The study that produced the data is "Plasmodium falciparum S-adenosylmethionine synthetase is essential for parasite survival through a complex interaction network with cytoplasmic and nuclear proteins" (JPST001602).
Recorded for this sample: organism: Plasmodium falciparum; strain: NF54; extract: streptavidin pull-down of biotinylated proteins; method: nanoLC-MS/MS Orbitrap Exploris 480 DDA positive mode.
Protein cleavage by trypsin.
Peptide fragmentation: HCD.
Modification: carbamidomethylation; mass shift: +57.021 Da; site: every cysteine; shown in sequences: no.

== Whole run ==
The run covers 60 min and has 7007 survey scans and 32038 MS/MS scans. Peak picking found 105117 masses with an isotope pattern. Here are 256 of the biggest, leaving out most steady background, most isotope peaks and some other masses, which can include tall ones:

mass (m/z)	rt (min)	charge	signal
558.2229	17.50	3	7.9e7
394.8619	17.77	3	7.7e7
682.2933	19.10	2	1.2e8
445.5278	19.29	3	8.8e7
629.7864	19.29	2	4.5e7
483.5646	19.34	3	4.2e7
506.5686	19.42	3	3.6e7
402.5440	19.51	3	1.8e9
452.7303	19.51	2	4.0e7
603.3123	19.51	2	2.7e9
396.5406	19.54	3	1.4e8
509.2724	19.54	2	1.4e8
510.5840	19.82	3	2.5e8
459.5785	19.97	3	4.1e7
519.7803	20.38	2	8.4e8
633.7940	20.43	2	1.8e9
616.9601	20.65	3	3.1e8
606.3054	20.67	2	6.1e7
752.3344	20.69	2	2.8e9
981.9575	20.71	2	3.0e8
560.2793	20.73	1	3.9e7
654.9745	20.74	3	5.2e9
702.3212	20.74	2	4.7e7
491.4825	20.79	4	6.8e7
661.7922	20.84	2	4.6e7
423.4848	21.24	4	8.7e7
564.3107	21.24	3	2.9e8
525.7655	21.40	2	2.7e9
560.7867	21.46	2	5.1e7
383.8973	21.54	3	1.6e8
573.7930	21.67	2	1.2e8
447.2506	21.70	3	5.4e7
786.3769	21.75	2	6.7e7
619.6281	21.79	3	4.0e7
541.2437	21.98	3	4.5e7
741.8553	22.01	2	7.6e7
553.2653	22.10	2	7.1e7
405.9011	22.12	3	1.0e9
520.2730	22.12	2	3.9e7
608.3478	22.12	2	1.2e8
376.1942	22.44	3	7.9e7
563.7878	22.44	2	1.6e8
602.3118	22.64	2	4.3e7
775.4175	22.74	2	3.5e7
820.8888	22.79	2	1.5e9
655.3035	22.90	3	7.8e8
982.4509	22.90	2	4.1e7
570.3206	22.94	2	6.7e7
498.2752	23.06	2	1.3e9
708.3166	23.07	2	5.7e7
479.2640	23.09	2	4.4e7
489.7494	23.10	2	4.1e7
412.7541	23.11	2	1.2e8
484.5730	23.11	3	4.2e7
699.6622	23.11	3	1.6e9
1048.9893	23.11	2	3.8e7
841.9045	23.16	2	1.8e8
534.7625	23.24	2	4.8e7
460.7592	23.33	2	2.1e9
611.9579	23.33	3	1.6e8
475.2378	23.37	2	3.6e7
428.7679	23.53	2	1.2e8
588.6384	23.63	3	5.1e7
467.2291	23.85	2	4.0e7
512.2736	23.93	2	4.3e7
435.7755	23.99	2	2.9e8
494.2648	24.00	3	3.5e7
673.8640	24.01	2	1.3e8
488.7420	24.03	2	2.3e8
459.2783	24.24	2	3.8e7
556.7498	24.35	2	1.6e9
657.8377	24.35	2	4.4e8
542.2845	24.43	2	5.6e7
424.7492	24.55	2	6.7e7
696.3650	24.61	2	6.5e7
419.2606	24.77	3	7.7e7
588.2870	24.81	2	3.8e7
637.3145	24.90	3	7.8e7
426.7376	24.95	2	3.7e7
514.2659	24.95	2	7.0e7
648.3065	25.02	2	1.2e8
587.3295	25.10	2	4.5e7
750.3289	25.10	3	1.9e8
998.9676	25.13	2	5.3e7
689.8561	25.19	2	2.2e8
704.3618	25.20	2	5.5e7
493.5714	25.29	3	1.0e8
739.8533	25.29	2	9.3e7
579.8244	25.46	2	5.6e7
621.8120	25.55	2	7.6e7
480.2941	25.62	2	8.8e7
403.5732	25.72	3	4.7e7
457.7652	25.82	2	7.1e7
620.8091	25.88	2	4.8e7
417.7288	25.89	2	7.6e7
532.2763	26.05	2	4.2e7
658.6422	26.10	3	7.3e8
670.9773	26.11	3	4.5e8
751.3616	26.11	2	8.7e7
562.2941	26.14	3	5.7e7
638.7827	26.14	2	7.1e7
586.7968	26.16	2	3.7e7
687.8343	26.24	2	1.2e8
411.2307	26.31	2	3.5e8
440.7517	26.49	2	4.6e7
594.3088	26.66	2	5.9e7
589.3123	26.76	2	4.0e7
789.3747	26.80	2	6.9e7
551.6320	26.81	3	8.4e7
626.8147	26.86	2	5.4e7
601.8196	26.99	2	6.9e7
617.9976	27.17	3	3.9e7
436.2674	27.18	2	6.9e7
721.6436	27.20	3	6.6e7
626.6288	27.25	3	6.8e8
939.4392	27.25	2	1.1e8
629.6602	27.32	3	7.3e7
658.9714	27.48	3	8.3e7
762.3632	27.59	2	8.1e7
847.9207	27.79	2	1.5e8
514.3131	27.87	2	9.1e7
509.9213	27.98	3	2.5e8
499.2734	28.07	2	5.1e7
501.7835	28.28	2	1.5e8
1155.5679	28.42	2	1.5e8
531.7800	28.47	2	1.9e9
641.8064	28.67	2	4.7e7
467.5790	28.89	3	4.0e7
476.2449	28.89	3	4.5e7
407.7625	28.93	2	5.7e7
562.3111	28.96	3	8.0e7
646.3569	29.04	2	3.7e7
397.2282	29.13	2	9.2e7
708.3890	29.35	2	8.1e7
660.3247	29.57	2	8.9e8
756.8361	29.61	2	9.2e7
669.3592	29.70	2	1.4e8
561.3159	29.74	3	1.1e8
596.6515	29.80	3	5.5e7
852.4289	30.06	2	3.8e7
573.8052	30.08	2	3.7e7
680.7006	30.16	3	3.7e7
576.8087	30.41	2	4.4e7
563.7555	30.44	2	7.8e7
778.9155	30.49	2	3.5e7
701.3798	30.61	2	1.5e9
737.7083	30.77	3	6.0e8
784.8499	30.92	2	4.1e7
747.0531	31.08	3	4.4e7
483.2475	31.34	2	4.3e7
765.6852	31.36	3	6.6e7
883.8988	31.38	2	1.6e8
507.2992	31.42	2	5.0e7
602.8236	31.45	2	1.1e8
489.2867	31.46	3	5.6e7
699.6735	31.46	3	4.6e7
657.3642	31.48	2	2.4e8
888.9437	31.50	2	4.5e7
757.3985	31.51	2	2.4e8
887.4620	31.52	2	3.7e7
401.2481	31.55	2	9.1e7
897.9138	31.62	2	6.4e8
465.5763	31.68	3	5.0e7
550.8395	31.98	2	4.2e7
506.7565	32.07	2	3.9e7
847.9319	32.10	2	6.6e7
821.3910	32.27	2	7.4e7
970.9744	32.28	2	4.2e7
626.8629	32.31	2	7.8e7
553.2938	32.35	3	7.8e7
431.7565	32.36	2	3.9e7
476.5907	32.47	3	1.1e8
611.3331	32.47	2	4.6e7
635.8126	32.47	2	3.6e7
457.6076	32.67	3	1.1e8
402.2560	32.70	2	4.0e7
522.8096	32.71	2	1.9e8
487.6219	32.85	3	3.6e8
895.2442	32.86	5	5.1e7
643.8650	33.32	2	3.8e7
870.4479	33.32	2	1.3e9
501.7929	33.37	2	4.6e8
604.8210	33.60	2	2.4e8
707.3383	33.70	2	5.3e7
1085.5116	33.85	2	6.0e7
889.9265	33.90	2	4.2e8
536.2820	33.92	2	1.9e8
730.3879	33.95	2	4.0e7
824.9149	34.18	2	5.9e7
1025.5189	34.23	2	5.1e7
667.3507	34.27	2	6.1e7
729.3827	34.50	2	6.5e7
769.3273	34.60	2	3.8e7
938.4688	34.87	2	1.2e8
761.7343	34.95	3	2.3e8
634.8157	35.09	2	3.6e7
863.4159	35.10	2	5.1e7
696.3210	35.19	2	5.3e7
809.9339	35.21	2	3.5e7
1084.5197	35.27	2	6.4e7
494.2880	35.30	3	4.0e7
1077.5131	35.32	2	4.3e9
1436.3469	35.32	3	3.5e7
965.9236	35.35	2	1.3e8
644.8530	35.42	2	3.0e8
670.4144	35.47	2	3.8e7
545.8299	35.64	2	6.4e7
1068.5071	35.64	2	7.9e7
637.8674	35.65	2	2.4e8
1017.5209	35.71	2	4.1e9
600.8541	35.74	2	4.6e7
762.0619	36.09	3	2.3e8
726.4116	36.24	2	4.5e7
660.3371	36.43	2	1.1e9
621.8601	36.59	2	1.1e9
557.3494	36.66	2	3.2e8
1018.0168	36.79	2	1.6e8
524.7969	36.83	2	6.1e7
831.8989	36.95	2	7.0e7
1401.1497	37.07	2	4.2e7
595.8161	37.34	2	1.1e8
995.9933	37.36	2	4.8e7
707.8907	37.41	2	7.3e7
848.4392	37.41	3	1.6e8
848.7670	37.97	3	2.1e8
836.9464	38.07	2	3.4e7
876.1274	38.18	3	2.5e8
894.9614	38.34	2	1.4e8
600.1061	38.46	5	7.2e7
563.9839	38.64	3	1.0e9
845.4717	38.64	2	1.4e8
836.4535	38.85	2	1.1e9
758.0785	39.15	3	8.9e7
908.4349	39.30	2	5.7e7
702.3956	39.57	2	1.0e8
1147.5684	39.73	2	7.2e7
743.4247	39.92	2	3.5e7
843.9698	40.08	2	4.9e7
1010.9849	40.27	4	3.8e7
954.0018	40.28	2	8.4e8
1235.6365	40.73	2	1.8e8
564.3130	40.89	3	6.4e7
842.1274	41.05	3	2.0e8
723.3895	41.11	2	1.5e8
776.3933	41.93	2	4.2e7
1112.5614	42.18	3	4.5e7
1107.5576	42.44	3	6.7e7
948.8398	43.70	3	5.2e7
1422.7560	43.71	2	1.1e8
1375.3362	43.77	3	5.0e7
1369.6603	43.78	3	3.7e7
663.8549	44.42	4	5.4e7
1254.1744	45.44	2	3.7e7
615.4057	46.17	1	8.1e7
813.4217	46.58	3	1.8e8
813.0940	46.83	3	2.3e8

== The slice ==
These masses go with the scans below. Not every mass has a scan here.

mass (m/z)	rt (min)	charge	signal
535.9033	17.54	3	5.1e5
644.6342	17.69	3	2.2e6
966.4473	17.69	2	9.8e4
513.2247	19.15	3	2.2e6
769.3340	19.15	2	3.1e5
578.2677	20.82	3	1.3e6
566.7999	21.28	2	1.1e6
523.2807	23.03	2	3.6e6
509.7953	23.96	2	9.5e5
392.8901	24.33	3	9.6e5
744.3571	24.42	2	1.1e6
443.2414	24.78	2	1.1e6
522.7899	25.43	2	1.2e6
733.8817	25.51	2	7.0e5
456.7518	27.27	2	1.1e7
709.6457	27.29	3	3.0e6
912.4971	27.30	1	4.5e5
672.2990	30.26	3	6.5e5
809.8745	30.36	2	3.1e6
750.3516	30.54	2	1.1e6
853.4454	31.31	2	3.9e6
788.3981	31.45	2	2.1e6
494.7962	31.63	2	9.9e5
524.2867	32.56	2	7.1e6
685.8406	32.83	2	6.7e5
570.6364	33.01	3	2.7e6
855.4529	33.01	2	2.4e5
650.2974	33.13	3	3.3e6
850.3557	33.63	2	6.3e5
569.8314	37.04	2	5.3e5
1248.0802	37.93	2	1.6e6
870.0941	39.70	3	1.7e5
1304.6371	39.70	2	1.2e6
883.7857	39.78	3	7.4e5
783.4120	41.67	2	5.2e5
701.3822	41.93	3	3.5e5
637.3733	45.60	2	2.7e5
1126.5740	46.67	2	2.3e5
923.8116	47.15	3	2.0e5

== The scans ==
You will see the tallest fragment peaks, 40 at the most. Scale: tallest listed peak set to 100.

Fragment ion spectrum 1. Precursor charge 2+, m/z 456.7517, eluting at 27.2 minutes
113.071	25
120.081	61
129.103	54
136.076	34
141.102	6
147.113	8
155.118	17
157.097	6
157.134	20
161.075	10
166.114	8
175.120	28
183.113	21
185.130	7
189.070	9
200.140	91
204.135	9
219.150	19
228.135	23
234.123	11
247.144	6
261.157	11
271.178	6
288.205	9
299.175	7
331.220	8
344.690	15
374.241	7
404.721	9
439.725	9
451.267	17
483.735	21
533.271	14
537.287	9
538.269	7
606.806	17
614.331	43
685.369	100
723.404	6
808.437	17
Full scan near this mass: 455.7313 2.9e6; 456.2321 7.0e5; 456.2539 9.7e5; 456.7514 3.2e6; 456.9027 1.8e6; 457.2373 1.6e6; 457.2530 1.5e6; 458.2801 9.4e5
Ions assigned: immonium Y (136.076) | int. LA-CO (157.134) | y(1)+ (175.120) | int. LA (185.130) | a(2)+ (200.140) | b(2)+ (228.135) | a(3)+ (271.178) | y(2)+ (288.205) | b(3)+ (299.175) | y(3)+ (451.267) | y(4)+ (614.331) | y(5)+ (685.369)
Likeliest peptide: NLAYYLR
Match confidence: 98%

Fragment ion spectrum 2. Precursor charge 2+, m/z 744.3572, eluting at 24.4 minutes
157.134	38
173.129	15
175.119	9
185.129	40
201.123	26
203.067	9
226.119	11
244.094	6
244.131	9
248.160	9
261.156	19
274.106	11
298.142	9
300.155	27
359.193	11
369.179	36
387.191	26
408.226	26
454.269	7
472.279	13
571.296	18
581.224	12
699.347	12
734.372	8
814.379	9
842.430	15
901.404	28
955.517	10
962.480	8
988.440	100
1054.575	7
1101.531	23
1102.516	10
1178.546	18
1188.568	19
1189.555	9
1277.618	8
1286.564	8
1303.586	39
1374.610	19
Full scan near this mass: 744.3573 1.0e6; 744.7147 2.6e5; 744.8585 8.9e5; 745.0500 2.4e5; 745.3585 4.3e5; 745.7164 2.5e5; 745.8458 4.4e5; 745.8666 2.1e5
Ions assigned: a(2)+ (157.134) | int. SI-CO (173.129) | b(2)+ (185.129) | int. SI (201.123) | int. DS (203.067) | int. DQ (244.094) | y(2)-NH3+ (244.131) | y(2)+ (261.156) | int. ADS (274.106) | b(3)+ (300.155) | a(4)+ (359.193) | b(4)-H2O+ (369.179) | b(4)+ (387.191) | y(3)+ (408.226) | y(4)+ (571.296) | y(5)+ (699.347) | y(6)+ (814.379) | y(7)+ (901.404) | y(8)+ (988.440) | y(9)+ (1101.531) | y(10)+ (1188.568) | y(11)-NH3+ (1286.564) | y(11)+ (1303.586) | y(12)+ (1374.610)
Likeliest peptide: IADSISSDQYFNK
Match confidence: 99%

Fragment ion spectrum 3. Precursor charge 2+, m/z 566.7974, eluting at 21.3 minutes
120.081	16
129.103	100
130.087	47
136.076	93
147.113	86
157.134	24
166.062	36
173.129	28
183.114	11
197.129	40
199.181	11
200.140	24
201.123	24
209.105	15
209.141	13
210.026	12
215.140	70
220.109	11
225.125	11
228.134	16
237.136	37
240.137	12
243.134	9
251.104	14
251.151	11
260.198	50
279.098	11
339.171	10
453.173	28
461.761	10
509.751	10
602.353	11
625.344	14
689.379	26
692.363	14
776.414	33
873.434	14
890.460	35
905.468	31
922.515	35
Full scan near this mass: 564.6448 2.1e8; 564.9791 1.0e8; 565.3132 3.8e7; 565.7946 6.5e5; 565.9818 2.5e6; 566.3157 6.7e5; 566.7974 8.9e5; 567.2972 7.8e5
Ions assigned: y(1)-H2O+ (129.103) | y(1)-NH3+ (130.087) | y(1)+ (147.113) | a(2)+ (215.140) | b(2)-H2O+ (225.125) | b(2)+ (243.134) | y(2)+ (260.198) | b(3)-H2O+ (339.171) | y(5)+ (602.353) | y(6)+ (689.379) | y(7)+ (776.414) | y(8)-NH3+ (873.434) | y(8)+ (890.460)
Likeliest peptide: ELNSSDNIIK
Match confidence: 99%

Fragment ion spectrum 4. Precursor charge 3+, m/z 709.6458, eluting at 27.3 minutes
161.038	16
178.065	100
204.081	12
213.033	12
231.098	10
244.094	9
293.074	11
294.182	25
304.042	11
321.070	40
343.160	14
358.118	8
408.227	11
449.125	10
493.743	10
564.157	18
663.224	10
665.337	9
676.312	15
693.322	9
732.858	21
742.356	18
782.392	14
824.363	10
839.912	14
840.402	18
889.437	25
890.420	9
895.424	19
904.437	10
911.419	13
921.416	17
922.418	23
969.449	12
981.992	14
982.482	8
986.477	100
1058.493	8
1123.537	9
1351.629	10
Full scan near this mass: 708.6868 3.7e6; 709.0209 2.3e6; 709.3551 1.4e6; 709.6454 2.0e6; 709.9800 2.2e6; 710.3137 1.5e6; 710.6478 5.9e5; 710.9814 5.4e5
Ions assigned: int. QD (244.094) | a(2)+ (293.074) | y(2)+ (294.182) | b(2)+ (321.070) | int. QDV (343.160) | y(3)+ (408.227) | b(3)+ (449.125) | y(8)++ (493.743) | b(4)+ (564.157) | b(5)+ (663.224) | y(11)++ (676.312) | y(12)++ (732.858) | y(6)+ (742.356) | y(13)++ (782.392) | y(14)++ (839.912) | y(15)-NH3++ (895.424) | y(8)-NH3+ (969.449) | y(8)+ (986.477) | y(9)+ (1123.537) | y(11)+ (1351.629)
Likeliest peptide: CCQDVINNHPFGNYNFK
Match confidence: 99%

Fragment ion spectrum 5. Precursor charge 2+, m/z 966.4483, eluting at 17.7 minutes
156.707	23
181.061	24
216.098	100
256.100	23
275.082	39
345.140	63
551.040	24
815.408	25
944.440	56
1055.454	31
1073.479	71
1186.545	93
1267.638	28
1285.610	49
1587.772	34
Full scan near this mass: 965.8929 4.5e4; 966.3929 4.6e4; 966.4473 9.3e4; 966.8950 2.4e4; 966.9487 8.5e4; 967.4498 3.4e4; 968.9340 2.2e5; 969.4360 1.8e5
Ions assigned: b(2)+ (216.098) | b(3)+ (345.140) | y(8)+ (944.440) | y(9)-H2O+ (1055.454) | y(9)+ (1073.479) | y(10)+ (1186.545) | y(11)-H2O+ (1267.638) | y(11)+ (1285.610) | y(14)+ (1587.772)
Likeliest peptide: SQESSQVIEEEHVESSK
Match confidence: 90%

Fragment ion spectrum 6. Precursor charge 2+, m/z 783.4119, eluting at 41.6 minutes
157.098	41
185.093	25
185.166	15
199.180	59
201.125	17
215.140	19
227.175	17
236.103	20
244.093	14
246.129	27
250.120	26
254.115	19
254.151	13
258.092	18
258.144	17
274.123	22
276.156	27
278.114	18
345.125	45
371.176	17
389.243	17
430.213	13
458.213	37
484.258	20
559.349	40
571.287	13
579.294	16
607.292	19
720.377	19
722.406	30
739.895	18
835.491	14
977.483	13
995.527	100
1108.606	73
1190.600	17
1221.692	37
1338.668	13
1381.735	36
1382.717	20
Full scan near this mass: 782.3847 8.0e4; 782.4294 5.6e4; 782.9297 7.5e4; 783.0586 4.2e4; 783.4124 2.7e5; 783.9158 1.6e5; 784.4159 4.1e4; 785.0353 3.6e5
Ions assigned: a(2)+ (157.098) | b(2)+ (185.093) | int. LL-CO (199.180) | int. LL (227.175) | int. CL-CO (246.129) | int. PC (258.092) | y(2)-H2O+ (258.144) | int. CL (274.123) | y(2)+ (276.156) | b(3)+ (345.125) | int. PCL (371.176) | y(3)+ (389.243) | a(4)+ (430.213) | b(4)+ (458.213) | int. PCLL (484.258) | y(5)+ (559.349) | b(5)+ (571.287) | y(6)+ (722.406) | y(12)++ (739.895) | y(7)+ (835.491) | y(8)+ (995.527) | y(9)+ (1108.606) | y(10)+ (1221.692) | y(11)+ (1381.735)
Likeliest peptide: SPCLLCLYGLIEK
Match confidence: 99%

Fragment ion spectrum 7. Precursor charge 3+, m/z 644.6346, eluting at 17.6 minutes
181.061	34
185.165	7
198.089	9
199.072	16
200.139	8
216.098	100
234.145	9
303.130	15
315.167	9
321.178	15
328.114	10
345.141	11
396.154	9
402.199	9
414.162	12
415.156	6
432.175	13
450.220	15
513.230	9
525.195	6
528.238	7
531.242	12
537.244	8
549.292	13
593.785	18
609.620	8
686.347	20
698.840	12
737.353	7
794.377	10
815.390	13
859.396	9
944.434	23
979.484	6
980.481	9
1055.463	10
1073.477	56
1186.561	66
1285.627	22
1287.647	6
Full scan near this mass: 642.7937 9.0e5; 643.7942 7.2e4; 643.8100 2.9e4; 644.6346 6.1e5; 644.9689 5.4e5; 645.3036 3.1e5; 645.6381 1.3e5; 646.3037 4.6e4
Same neutral mass as scan 5, in a different charge state and at about the same time. The peaks in common include that scan's b(2)+, b(3)+, y(8)+, y(9)+, y(10)+ and y(11)+.
Ions assigned: b(2)-H2O+ (198.089) | b(2)-NH3+ (199.072) | b(2)+ (216.098) | y(2)+ (234.145) | int. SSQ (303.130) | int. SQV (315.167) | y(3)+ (321.178) | b(3)-NH3+ (328.114) | b(3)+ (345.141) | int. EEH (396.154) | int. SSQV (402.199) | b(4)-H2O+ (414.162) | b(4)+ (432.175) | y(4)+ (450.220) | int. EEEH (525.195) | y(9)-H2O++ (528.238) | y(9)++ (537.244) | y(5)+ (549.292) | y(10)++ (593.785) | y(6)+ (686.347) | y(12)-NH3++ (698.840) | y(14)++ (794.377) | y(7)+ (815.390) | y(8)+ (944.434) | y(9)-H2O+ (1055.463) | y(9)+ (1073.477) | y(10)+ (1186.561) | y(11)+ (1285.627)
Likeliest peptide: SQESSQVIEEEHVESSK
Match confidence: 99%

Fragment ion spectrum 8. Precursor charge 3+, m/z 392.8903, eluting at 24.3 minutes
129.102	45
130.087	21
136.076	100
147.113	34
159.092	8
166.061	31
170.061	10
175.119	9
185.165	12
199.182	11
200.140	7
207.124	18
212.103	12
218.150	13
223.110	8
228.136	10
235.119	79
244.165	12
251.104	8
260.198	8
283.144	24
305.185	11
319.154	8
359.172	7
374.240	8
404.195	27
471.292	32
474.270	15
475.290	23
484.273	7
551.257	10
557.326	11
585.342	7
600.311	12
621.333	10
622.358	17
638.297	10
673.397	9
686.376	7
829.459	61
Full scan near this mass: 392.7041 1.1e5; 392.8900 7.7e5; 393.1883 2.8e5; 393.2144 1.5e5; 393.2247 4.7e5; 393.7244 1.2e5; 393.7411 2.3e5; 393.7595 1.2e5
Ions assigned: y(1)-H2O+ (129.102) | y(1)-NH3+ (130.087) | y(1)+ (147.113) | y(2)+ (260.198) | int. PFN (359.172) | y(3)+ (374.240) | y(4)+ (471.292) | y(5)+ (585.342) | y(7)+ (829.459)
Likeliest peptide: LPHPFNPNLK
Match confidence: 99%

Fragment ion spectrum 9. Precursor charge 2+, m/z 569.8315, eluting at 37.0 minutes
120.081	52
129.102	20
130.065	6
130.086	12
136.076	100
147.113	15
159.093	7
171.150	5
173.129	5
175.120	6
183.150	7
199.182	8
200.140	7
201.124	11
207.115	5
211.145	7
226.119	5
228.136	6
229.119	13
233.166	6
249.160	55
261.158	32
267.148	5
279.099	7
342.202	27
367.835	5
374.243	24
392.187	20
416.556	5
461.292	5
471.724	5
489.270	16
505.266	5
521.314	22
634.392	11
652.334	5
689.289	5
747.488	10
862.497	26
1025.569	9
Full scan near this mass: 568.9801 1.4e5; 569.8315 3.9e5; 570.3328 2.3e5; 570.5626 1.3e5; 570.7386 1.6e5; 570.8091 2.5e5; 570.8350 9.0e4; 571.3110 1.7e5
Ions assigned: immonium F (120.081) | y(1)-H2O+ (129.102) | y(1)-NH3+ (130.086) | immonium Y (136.076) | y(1)+ (147.113) | int. IN-CO (200.140) | int. DI-CO (201.124) | int. IN (228.136) | int. DI (229.119) | a(2)+ (249.160) | y(2)+ (261.158) | int. YD (279.099) | int. DIL (342.202) | y(3)+ (374.243) | b(3)+ (392.187) | int. DILF (489.270) | b(4)+ (505.266) | y(4)+ (521.314) | y(5)+ (634.392) | y(6)+ (747.488) | y(7)+ (862.497) | y(8)+ (1025.569)
Likeliest peptide: LYDILFINK
Match confidence: 99%

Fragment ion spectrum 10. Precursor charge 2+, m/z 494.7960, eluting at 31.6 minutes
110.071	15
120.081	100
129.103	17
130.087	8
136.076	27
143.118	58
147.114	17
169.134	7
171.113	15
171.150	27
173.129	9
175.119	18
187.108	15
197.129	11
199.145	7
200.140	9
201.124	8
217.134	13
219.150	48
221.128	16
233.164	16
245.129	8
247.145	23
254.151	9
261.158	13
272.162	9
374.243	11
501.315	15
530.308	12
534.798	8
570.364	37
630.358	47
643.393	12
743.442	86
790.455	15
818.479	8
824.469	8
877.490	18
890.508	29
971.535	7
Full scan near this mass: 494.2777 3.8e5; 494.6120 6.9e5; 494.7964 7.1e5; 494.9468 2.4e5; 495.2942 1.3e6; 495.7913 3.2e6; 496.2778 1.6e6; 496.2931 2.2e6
Ions assigned: immonium F (120.081) | y(1)-H2O+ (129.103) | y(1)-NH3+ (130.087) | a(2)+ (143.118) | y(1)+ (147.114) | b(2)+ (171.113) | b(3)-H2O+ (254.151) | y(2)+ (261.158) | b(3)+ (272.162) | y(3)+ (374.243) | y(5)+ (570.364) | y(7)+ (818.479) | b(8)-H2O+ (824.469)
Likeliest peptide: GITFPVINK
Match confidence: 99%

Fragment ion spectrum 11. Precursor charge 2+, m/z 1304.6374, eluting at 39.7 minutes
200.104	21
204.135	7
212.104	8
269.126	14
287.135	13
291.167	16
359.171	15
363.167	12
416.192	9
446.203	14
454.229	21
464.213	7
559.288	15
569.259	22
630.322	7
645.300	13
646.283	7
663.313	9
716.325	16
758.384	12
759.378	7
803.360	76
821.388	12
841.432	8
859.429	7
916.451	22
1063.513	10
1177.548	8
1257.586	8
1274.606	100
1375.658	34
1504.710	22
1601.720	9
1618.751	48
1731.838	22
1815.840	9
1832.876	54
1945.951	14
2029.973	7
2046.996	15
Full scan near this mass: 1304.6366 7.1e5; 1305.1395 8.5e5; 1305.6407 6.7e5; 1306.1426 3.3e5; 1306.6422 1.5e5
Ions assigned: b(2)+ (200.104) | y(2)+ (204.135) | int. PN (212.104) | b(3)-H2O+ (269.126) | b(3)+ (287.135) | y(3)+ (291.167) | int. PNF (359.171) | int. QSF (363.167) | b(4)-H2O+ (416.192) | y(4)+ (454.229) | int. SFQT (464.213) | int. PNFIS (559.288) | y(5)+ (569.259) | b(6)-H2O+ (645.300) | b(6)-NH3+ (646.283) | b(6)+ (663.313) | y(6)+ (716.325) | b(7)-H2O+ (758.384) | b(7)-NH3+ (759.378) | y(7)+ (803.360) | b(8)-H2O+ (859.429) | y(8)+ (916.451) | y(9)+ (1063.513) | y(10)+ (1177.548) | y(11)-NH3+ (1257.586) | y(11)+ (1274.606) | y(12)+ (1375.658) | y(13)+ (1504.710) | y(14)-NH3+ (1601.720) | y(14)+ (1618.751) | y(15)+ (1731.838) | y(16)-NH3+ (1815.840) | y(16)+ (1832.876) | y(17)+ (1945.951) | y(18)-NH3+ (2029.973) | y(18)+ (2046.996)
Likeliest peptide: AQSFQTITLNETPNFISFDYSGK
Match confidence: 99%

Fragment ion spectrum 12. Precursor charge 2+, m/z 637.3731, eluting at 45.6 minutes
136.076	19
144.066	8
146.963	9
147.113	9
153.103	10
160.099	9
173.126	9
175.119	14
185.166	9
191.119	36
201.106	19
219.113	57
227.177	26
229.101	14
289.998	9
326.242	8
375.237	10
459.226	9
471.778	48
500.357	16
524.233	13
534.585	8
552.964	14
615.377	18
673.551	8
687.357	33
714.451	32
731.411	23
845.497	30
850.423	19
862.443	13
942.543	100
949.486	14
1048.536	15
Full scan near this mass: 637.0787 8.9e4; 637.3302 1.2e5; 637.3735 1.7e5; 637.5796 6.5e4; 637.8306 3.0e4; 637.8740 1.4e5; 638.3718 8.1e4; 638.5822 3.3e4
Ions assigned: y(1)+ (175.119) | a(2)+ (191.119) | b(2)-H2O+ (201.106) | b(2)+ (219.113) | int. PM (229.101) | int. IVL (326.242) | int. MVDI (459.226) | y(8)++ (471.778) | y(4)+ (500.357) | y(5)+ (615.377) | y(6)+ (714.451) | y(7)+ (845.497) | y(8)+ (942.543)
Likeliest peptide: FALPMVDIVLR
Match confidence: 99%

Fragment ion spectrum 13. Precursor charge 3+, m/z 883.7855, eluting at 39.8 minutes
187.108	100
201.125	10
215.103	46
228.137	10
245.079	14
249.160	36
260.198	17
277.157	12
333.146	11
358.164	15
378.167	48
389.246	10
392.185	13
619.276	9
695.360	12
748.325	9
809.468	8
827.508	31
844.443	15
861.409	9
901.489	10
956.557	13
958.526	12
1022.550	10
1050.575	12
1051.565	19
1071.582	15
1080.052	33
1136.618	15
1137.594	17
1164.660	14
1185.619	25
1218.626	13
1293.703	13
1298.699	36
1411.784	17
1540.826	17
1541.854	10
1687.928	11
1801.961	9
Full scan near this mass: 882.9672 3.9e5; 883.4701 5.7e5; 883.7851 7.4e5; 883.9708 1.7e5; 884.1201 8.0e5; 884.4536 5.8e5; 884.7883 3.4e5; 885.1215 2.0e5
Ions assigned: a(2)+ (187.108) | b(2)+ (215.103) | int. LN (228.137) | int. DE (245.079) | int. YI-CO (249.160) | y(2)+ (260.198) | int. YI (277.157) | int. IDE (358.164) | b(3)+ (378.167) | y(3)+ (389.246) | int. YID (392.185) | y(7)+ (827.508) | y(14)++ (844.443) | y(8)+ (956.557) | y(17)++ (1022.550) | y(9)+ (1071.582) | y(18)++ (1080.052) | y(10)+ (1185.619) | y(11)+ (1298.699) | y(12)+ (1411.784) | y(13)+ (1540.826) | y(15)+ (1801.961)
Likeliest peptide: DVYIDELNFEILNDEPNKVELK
Match confidence: 99%

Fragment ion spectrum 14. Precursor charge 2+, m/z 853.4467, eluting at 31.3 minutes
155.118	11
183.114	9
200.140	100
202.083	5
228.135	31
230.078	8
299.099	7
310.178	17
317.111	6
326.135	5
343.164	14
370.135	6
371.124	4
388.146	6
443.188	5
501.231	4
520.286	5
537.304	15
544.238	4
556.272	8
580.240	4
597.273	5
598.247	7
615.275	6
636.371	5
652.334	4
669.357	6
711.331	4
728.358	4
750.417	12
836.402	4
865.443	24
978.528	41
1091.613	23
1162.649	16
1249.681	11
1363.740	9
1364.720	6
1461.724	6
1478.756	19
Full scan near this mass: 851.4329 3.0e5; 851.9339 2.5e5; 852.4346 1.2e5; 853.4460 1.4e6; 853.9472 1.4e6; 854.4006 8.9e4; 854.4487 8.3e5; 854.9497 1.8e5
Ions assigned: a(2)+ (200.140) | int. NS (202.083) | b(2)+ (228.135) | int. DN (230.078) | int. DNS-H2O (299.099) | y(2)+ (310.178) | int. DNS (317.111) | b(3)-NH3+ (326.135) | b(3)+ (343.164) | int. DNSA (388.146) | int. DNVN (443.188) | y(4)+ (537.304) | b(5)+ (544.238) | b(6)-NH3+ (598.247) | b(6)+ (615.275) | y(5)+ (636.371) | b(7)-NH3+ (711.331) | b(7)+ (728.358) | y(6)+ (750.417) | y(7)+ (865.443) | y(8)+ (978.528) | y(9)+ (1091.613) | y(10)+ (1162.649) | y(11)+ (1249.681) | y(13)-NH3+ (1461.724) | y(13)+ (1478.756)
Likeliest peptide: NIDNSAIIDNVNIYK
Match confidence: 99%

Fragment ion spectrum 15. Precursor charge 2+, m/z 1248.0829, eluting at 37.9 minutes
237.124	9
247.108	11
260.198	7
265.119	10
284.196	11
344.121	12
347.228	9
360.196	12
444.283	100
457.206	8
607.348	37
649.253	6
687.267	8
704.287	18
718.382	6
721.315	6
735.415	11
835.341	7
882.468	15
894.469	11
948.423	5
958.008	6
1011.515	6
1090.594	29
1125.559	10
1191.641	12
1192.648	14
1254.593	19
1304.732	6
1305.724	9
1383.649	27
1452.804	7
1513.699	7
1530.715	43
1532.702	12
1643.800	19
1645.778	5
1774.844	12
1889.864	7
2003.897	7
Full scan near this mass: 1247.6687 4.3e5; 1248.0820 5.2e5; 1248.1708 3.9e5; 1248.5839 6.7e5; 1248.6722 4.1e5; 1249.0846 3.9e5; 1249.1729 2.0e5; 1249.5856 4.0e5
Ions assigned: a(2)+ (237.124) | b(2)-H2O+ (247.108) | y(2)+ (260.198) | b(2)+ (265.119) | int. NND (344.121) | y(3)+ (347.228) | b(3)-H2O+ (360.196) | y(4)+ (444.283) | int. LNND (457.206) | y(5)+ (607.348) | b(6)-NH3+ (704.287) | y(6)-NH3+ (718.382) | b(6)+ (721.315) | y(6)+ (735.415) | b(7)-NH3+ (835.341) | y(7)+ (882.468) | b(8)-NH3+ (948.423) | y(8)+ (1011.515) | y(9)+ (1125.559) | y(10)+ (1254.593) | y(11)+ (1383.649) | y(12)-NH3+ (1513.699) | y(12)+ (1530.715) | y(13)+ (1643.800) | y(14)+ (1774.844) | y(15)+ (1889.864) | y(16)+ (2003.897)
Likeliest peptide: YTLNNDMLFEENEFQYPSIK
Match confidence: 99%
Looks chimeric with: GIIIENSNTTFLTPVATGNQYLK, charge 2, m/z 1247.67; its peaks: b(3)+ (284.196) | y(8)+ (894.469) | y(10)+ (1090.594) | y(11)+ (1191.641) | y(12)+ (1304.732)

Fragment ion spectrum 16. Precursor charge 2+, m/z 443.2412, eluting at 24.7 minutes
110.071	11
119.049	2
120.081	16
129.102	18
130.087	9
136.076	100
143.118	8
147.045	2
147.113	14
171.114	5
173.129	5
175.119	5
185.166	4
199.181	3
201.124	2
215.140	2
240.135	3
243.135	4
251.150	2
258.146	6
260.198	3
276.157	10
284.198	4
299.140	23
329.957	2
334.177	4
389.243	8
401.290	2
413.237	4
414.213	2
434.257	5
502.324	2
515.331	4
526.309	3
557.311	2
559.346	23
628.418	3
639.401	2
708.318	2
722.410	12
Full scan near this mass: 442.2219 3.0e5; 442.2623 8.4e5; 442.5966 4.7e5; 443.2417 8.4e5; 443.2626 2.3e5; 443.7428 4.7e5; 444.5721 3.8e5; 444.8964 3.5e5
Ions assigned: y(1)-H2O+ (129.102) | y(1)-NH3+ (130.087) | immonium Y (136.076) | int. GI-CO (143.118) | y(1)+ (147.113) | int. GI (171.114) | int. LE-CO (215.140) | int. LE (243.135) | y(2)-H2O+ (258.146) | y(2)+ (276.157) | int. GIL (284.198) | a(2)+ (299.140) | int. YGI (334.177) | y(3)+ (389.243) | y(4)+ (502.324) | y(5)+ (559.346) | y(6)+ (722.410)
Likeliest peptide: YYGILEK
Match confidence: 99%

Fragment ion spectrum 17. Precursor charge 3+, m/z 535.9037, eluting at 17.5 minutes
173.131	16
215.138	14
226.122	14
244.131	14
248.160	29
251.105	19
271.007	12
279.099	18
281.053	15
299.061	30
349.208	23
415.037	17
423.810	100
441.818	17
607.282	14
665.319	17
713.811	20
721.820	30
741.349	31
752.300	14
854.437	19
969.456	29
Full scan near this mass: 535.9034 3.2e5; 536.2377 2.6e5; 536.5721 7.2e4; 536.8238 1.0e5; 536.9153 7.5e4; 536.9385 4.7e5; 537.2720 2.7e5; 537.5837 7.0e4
Ions assigned: y(2)+ (248.160) | a(2)+ (251.105) | b(2)+ (279.099) | y(3)+ (349.208) | y(12)++ (721.820) | y(6)+ (741.349) | y(7)+ (854.437) | y(8)+ (969.456)
Likeliest peptide: YDDDKDINDYTTK
Match confidence: 99%

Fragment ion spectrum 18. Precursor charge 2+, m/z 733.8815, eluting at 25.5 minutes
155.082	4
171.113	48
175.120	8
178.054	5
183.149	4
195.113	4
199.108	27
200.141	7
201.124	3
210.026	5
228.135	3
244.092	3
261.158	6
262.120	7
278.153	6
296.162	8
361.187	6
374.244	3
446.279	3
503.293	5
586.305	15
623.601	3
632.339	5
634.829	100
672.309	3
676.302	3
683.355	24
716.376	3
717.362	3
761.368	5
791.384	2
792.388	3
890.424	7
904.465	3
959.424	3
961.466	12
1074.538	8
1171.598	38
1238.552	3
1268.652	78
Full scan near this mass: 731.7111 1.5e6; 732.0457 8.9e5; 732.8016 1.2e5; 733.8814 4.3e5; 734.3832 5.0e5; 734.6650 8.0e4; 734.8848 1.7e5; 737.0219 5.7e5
Ions assigned: a(2)+ (171.113) | y(1)+ (175.120) | int. PP (195.113) | b(2)+ (199.108) | b(3)-H2O+ (278.153) | b(3)+ (296.162) | y(5)+ (503.293) | y(11)++ (586.305) | y(6)+ (632.339) | y(12)++ (634.829) | y(13)++ (683.355) | y(8)+ (890.424) | y(9)+ (961.466) | y(10)+ (1074.538) | y(11)+ (1171.598) | y(12)+ (1268.652)
Likeliest peptide: TPPPLAEEEGLASR
Match confidence: 99%

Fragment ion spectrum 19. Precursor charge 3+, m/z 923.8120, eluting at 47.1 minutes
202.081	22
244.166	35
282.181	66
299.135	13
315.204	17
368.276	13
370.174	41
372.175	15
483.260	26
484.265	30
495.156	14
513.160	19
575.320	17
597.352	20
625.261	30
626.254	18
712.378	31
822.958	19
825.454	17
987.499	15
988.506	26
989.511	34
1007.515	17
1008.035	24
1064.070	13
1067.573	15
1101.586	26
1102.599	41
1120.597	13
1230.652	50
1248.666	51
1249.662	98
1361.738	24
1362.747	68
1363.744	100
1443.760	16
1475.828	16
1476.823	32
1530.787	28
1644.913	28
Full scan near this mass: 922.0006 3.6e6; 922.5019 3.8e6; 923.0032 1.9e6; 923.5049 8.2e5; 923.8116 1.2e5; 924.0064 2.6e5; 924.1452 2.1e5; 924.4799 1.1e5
Ions assigned: b(5)-NH3+ (513.160) | y(5)+ (575.320) | b(6)-H2O+ (625.261) | y(6)+ (712.378) | y(7)+ (825.454) | y(17)++ (1007.515) | y(18)++ (1064.070) | y(9)+ (1067.573) | y(19)++ (1120.597) | y(10)+ (1230.652) | y(12)+ (1443.760) | y(13)+ (1530.787)
Likeliest peptide: EGNDNLILEQLSNVYEIIHSNNLK
Match confidence: 90%

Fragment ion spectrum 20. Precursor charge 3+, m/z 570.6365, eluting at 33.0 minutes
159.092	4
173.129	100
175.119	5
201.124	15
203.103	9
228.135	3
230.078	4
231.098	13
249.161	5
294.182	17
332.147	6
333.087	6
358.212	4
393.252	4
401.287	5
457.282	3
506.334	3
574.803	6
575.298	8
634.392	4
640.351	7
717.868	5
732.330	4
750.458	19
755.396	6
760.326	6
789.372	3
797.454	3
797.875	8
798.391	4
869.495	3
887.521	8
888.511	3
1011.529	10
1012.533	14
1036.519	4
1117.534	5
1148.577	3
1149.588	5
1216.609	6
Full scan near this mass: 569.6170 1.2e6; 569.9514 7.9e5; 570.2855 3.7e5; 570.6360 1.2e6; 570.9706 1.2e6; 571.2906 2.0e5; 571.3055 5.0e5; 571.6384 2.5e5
Ions assigned: a(2)+ (173.129) | b(2)+ (201.124) | int. TE-CO (203.103) | int. TE (231.098) | y(2)+ (294.182) | int. TET (332.147) | int. PFL (358.212) | y(3)+ (393.252) | int. PFLV (457.282) | y(4)+ (506.334) | y(10)++ (640.351) | y(6)+ (750.458) | y(12)++ (755.396) | y(7)+ (887.521)
Likeliest peptide: SITETYQHPFLVFK
Match confidence: 99%

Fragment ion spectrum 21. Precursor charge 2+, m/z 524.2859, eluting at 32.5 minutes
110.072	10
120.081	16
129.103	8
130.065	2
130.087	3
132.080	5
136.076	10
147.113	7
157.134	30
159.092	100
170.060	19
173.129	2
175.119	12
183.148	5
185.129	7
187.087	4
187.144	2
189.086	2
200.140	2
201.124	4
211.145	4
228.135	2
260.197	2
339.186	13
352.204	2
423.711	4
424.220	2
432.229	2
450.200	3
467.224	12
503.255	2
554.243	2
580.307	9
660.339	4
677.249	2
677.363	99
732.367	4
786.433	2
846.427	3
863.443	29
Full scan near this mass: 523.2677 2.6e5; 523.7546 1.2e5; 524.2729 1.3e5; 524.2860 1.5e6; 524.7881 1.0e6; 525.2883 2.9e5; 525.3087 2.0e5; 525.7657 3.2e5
Ions assigned: immonium Y (136.076) | a(2)+ (157.134) | immonium W (159.092) | y(1)+ (175.119) | int. PL-CO (183.148) | b(2)+ (185.129) | int. PL (211.145) | y(5)++ (339.186) | y(6)-NH3++ (423.711) | y(6)++ (432.229) | y(3)-NH3+ (450.200) | y(3)+ (467.224) | y(4)+ (580.307) | y(5)-NH3+ (660.339) | y(5)+ (677.363) | y(6)-NH3+ (846.427) | y(6)+ (863.443)
Likeliest peptide: AIWPLYER
Match confidence: 99%

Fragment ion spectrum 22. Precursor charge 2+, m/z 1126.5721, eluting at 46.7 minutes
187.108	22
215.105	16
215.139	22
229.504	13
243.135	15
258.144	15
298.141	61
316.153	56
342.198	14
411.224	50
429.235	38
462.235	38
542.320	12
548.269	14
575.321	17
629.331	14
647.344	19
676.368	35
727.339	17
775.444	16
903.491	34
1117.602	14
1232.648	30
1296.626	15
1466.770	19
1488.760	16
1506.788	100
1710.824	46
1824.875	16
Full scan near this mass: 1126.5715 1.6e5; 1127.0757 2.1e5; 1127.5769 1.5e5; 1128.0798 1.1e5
Ions assigned: a(2)+ (187.108) | b(2)+ (215.105) | int. TL (215.139) | y(2)-H2O+ (258.144) | b(3)-H2O+ (298.141) | b(3)+ (316.153) | b(4)-H2O+ (411.224) | b(4)+ (429.235) | y(3)+ (462.235) | b(5)+ (542.320) | y(4)+ (575.321) | y(5)+ (676.368) | y(6)+ (775.444) | y(7)+ (903.491) | y(10)+ (1232.648) | y(12)+ (1466.770) | y(14)+ (1710.824)
Likeliest peptide: DVTLIDESFDTIQVTLWEK
Match confidence: 99%

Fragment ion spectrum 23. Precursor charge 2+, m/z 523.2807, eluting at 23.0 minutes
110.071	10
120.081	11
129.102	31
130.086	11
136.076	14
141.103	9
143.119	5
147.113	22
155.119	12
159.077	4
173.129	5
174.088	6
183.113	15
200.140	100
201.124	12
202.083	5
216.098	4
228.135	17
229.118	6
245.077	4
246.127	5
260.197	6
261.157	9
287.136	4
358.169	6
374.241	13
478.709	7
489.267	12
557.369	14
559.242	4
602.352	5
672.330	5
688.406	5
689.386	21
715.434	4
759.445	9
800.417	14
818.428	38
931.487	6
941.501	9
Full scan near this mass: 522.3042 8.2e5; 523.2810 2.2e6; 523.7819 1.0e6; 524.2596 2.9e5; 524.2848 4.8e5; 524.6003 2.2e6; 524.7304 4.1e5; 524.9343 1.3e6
Ions assigned: y(1)-H2O+ (129.102) | y(1)-NH3+ (130.086) | y(1)+ (147.113) | int. SI-CO (173.129) | int. SI-H2O (183.113) | a(2)+ (200.140) | int. SI (201.124) | b(2)+ (228.135) | int. ID (229.118) | y(2)+ (260.197) | y(3)+ (374.241) | y(4)+ (489.267) | y(5)+ (602.352) | y(6)+ (689.386) | y(7)-H2O+ (800.417) | y(7)+ (818.428)
Likeliest peptide: NIESIDNIK
Match confidence: 99%
Looks chimeric with: ASQAMPTVIK, charge 2, m/z 523.29; its peaks: b(2)+ (159.077) | b(3)+ (287.136) | y(5)+ (557.369) | y(6)+ (688.406) | y(7)+ (759.445)

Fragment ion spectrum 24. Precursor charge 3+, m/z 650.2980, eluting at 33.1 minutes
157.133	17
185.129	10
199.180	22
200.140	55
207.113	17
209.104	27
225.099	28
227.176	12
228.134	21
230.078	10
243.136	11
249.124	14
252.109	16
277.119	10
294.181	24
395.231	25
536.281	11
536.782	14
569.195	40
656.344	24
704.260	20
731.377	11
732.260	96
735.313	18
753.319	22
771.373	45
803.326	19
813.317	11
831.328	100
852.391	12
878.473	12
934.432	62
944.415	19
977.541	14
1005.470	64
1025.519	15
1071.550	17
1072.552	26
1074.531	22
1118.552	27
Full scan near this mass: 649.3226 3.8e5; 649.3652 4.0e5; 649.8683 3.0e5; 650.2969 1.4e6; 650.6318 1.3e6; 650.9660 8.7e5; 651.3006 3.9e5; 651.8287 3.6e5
Ions assigned: int. LA-CO (157.133) | int. LA (185.129) | b(2)+ (225.099) | int. ND (230.078) | int. FT (249.124) | int. HN (252.109) | y(2)+ (294.181) | y(3)+ (395.231) | b(5)+ (569.195) | y(5)+ (656.344) | a(6)+ (704.260) | b(6)+ (732.260) | y(6)+ (771.373) | b(7)-H2O+ (813.317) | b(7)+ (831.328) | y(7)+ (934.432) | b(8)+ (944.415) | y(8)+ (1005.470) | y(9)+ (1118.552)
Likeliest peptide: SHNDDYVLAYDNFTFK
Match confidence: 99%

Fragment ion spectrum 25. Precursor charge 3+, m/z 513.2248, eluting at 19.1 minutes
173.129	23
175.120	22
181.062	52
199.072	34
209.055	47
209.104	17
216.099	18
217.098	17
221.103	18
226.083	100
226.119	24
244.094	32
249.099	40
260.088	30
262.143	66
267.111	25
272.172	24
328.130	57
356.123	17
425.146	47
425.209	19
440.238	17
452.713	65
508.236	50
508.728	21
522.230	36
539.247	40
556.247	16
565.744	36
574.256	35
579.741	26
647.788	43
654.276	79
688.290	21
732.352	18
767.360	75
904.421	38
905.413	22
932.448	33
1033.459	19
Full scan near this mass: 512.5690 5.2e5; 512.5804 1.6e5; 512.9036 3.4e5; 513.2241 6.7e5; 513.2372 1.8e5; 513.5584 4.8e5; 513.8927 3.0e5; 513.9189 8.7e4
Ions assigned: a(2)+ (216.099) | b(2)-H2O+ (226.083) | b(2)+ (244.094) | int. EH-H2O (249.099) | y(2)+ (262.143) | int. EH (267.111) | y(3)+ (425.209) | y(7)++ (452.713) | y(4)+ (539.247) | y(9)-NH3++ (565.744) | y(9)++ (574.256) | y(10)++ (647.788) | y(5)+ (654.276) | y(6)+ (767.360) | y(7)+ (904.421) | y(8)+ (1033.459)
Likeliest peptide: ENFNEHIDNYDK
Match confidence: 99%

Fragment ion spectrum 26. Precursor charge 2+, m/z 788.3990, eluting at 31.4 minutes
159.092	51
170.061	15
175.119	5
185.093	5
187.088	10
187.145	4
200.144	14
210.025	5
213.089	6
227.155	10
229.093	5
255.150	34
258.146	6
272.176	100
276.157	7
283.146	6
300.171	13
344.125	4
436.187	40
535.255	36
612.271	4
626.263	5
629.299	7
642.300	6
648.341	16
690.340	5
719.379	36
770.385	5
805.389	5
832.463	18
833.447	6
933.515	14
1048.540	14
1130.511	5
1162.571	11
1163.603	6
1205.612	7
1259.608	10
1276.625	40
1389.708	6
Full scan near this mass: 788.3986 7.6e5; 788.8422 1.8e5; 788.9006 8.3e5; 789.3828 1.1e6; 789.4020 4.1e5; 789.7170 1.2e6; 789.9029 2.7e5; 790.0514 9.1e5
Ions assigned: immonium W (159.092) | int. NN (229.093) | y(2)-H2O+ (258.146) | a(2)+ (272.176) | y(2)+ (276.157) | b(2)+ (300.171) | y(3)+ (436.187) | y(4)+ (535.255) | b(5)-NH3+ (626.263) | y(5)+ (648.341) | y(6)+ (719.379) | y(7)+ (832.463) | y(8)+ (933.515) | y(9)+ (1048.540) | y(10)+ (1162.571) | y(11)-NH3+ (1259.608) | y(11)+ (1276.625) | y(12)+ (1389.708)
Likeliest peptide: WINNDTIAIVCEK
Match confidence: 99%

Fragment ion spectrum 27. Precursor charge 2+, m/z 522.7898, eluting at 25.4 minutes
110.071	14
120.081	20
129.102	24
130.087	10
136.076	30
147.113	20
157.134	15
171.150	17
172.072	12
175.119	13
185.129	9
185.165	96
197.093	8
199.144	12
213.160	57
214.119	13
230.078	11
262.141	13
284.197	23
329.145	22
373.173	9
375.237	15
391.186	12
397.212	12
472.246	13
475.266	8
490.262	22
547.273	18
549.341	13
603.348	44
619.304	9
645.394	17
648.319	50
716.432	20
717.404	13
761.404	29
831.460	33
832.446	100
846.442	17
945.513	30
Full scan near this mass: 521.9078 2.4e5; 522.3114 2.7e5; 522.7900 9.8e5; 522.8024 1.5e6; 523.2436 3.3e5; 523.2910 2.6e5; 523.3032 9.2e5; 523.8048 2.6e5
Ions assigned: y(1)+ (175.119) | b(2)-NH3+ (197.093) | b(2)+ (214.119) | b(3)+ (329.145) | y(3)+ (375.237) | y(4)+ (490.262) | y(5)+ (603.348) | y(6)+ (716.432) | y(7)+ (831.460)
Likeliest peptide: VNDIIDVTR
Match confidence: 99%
Looks chimeric with: VLAITGVEDK, charge 2, m/z 522.80; its peaks: y(1)+ (147.113) | b(2)+ (213.160) | y(2)+ (262.141) | b(3)+ (284.197) | y(3)+ (391.186) | y(5)+ (547.273) | y(6)+ (648.319) | y(7)+ (761.404) | y(8)+ (832.446)

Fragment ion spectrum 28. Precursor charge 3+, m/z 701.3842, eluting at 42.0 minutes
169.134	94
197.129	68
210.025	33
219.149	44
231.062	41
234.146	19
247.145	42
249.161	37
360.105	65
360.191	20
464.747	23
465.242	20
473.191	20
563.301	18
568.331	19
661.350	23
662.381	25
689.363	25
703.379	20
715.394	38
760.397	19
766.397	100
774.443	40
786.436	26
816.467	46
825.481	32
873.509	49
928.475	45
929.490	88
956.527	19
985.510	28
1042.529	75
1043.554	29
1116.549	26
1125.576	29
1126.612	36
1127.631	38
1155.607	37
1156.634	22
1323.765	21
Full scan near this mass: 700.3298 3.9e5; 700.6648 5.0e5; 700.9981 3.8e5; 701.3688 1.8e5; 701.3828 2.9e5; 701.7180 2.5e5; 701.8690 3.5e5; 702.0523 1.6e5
Ions assigned: y(2)+ (234.146) | b(5)+ (568.331) | y(6)+ (661.350) | b(6)+ (715.394) | y(7)+ (774.443) | b(7)+ (786.436) | y(8)+ (873.509) | b(11)+ (1116.549)
Likeliest peptide: HVLAFFAASDGIVLENLASK
Match confidence: 90%
Looks chimeric with: DDELLLQEWLK, charge 2, m/z 701.37; its peaks: b(2)+ (231.062) | b(3)+ (360.105) | b(4)+ (473.191) | y(5)+ (703.379) | y(6)+ (816.467)

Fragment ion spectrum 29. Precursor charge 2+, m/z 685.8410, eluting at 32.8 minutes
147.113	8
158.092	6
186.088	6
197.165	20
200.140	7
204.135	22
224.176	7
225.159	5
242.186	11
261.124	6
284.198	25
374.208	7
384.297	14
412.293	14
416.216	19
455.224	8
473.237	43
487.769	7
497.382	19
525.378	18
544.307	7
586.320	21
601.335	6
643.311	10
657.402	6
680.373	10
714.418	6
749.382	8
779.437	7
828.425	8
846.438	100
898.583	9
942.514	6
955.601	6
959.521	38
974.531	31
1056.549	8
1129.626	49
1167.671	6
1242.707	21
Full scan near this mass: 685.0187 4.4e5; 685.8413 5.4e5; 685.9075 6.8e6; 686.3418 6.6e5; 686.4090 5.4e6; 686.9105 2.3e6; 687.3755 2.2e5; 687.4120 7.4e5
Ions assigned: a(2)+ (158.092) | b(2)+ (186.088) | y(6)+ (680.373) | y(7)+ (779.437) | y(8)+ (942.514) | y(9)+ (1056.549)
Likeliest peptide: NAENYVSTIFGR
Match confidence: 90%
Looks chimeric with: KLGILPYLGPDGK, charge 2, m/z 685.91; its peaks: y(1)+ (147.113) | y(2)+ (204.135) | b(2)+ (242.186) | b(4)+ (412.293) | y(4)+ (416.216) | y(5)+ (473.237) | b(5)+ (525.378) | y(6)+ (586.320) | y(7)+ (749.382) | y(8)+ (846.438) | b(8)+ (898.583) | b(9)+ (955.601) | y(9)+ (959.521) | y(11)+ (1129.626) | y(12)+ (1242.707)

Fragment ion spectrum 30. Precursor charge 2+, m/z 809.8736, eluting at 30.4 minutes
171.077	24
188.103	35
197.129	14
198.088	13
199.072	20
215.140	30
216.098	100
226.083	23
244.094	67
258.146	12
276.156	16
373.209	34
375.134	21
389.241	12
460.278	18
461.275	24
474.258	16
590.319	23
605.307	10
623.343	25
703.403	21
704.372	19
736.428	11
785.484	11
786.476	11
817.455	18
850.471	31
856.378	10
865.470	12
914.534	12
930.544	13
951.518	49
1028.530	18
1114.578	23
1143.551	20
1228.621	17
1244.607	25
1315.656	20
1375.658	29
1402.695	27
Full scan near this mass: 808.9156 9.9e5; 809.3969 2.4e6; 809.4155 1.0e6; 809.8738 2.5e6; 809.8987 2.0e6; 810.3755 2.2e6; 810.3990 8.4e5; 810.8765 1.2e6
Ions assigned: a(2)+ (216.098) | b(2)-H2O+ (226.083) | b(2)+ (244.094) | y(2)-H2O+ (258.146) | y(2)+ (276.156) | b(3)+ (375.134) | y(3)+ (389.241) | y(4)+ (460.278) | y(5)+ (623.343) | y(6)+ (736.428) | y(7)+ (865.470) | y(8)+ (1028.530) | y(9)+ (1143.551) | y(10)+ (1244.607) | y(11)+ (1375.658)
Likeliest peptide: NEMTDYEIYAIEK
Match confidence: 99%
Looks chimeric with: NTSSNYTFLENSLK, charge 2, m/z 809.40; its peaks: y(4)+ (461.275) | y(5)+ (590.319) | y(6)+ (703.403) | y(7)+ (850.471) | y(8)+ (951.518) | y(9)+ (1114.578) | y(10)+ (1228.621) | y(11)+ (1315.656) | y(12)+ (1402.695)

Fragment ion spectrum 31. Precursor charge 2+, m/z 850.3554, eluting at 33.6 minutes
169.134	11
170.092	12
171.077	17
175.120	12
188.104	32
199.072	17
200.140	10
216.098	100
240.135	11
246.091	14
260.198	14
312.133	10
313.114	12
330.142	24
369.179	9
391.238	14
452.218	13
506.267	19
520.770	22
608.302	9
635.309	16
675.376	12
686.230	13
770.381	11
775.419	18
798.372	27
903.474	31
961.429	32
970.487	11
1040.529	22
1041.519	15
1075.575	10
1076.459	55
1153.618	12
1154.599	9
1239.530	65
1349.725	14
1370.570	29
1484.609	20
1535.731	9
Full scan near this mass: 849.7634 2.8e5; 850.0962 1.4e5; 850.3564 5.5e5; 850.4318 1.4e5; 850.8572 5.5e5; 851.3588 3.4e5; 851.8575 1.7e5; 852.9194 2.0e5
Ions assigned: a(2)+ (188.104) | b(2)-NH3+ (199.072) | b(2)+ (216.098) | int. NM (246.091) | y(2)+ (260.198) | b(3)-H2O+ (312.133) | b(3)-NH3+ (313.114) | b(3)+ (330.142) | y(3)+ (391.238) | y(4)+ (506.267) | y(5)+ (635.309) | y(6)+ (798.372) | y(7)+ (961.429) | y(8)+ (1076.459) | y(9)+ (1239.530) | y(10)+ (1370.570) | y(11)+ (1484.609)
Likeliest peptide: NTNMYDYYEDMLK
Match confidence: 99%

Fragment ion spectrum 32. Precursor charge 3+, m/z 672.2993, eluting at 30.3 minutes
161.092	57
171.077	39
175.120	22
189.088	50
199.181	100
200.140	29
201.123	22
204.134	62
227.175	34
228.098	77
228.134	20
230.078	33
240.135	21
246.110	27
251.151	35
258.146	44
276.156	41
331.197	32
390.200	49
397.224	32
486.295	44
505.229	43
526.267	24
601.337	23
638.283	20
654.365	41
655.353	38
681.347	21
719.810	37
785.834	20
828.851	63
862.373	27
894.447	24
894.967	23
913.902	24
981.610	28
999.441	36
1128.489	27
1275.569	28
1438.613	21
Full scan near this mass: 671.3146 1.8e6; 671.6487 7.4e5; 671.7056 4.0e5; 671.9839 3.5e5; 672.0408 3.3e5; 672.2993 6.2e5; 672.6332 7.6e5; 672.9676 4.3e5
Ions assigned: a(2)+ (161.092) | b(2)-H2O+ (171.077) | b(2)+ (189.088) | int. IS (201.123) | y(2)+ (204.134) | b(3)-H2O+ (228.098) | int. GIS-H2O (240.135) | b(3)+ (246.110) | int. GIS (258.146) | y(4)+ (390.200) | y(5)+ (505.229) | y(11)++ (638.283) | y(12)++ (719.810) | y(14)++ (828.851) | y(8)+ (862.373) | y(16)++ (913.902) | y(9)+ (999.441) | y(10)+ (1128.489) | y(11)+ (1275.569) | y(12)+ (1438.613)
Likeliest peptide: STGISMYFEHDLEDGEGK
Match confidence: 99%

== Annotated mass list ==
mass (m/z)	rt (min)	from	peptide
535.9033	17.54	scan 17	YDDDKDINDYTTK
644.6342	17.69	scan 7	SQESSQVIEEEHVESSK
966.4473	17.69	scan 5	SQESSQVIEEEHVESSK
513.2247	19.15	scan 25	ENFNEHIDNYDK
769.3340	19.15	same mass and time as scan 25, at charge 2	ENFNEHIDNYDK
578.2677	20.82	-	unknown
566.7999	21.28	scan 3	ELNSSDNIIK
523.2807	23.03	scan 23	NIESIDNIK
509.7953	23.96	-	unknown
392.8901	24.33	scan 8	LPHPFNPNLK
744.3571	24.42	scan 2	IADSISSDQYFNK
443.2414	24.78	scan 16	YYGILEK
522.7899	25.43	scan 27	VNDIIDVTR
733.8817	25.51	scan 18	TPPPLAEEEGLASR
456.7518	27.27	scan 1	NLAYYLR
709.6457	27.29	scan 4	CCQDVINNHPFGNYNFK
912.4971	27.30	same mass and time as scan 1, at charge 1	NLAYYLR
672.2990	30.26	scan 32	STGISMYFEHDLEDGEGK
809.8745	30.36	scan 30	NEMTDYEIYAIEK
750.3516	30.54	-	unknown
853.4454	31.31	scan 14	NIDNSAIIDNVNIYK
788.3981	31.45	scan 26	WINNDTIAIVCEK
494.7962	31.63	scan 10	GITFPVINK
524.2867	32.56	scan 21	AIWPLYER
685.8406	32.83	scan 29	NAENYVSTIFGR
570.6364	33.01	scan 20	SITETYQHPFLVFK
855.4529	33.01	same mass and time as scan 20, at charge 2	SITETYQHPFLVFK
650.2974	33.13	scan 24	SHNDDYVLAYDNFTFK
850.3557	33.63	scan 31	NTNMYDYYEDMLK
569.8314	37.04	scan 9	LYDILFINK
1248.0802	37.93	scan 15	YTLNNDMLFEENEFQYPSIK
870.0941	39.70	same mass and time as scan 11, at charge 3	AQSFQTITLNETPNFISFDYSGK
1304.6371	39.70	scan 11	AQSFQTITLNETPNFISFDYSGK
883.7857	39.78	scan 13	DVYIDELNFEILNDEPNKVELK
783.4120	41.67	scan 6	SPCLLCLYGLIEK
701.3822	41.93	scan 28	HVLAFFAASDGIVLENLASK
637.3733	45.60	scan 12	FALPMVDIVLR
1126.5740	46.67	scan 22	DVTLIDESFDTIQVTLWEK
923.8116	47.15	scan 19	EGNDNLILEQLSNVYEIIHSNNLK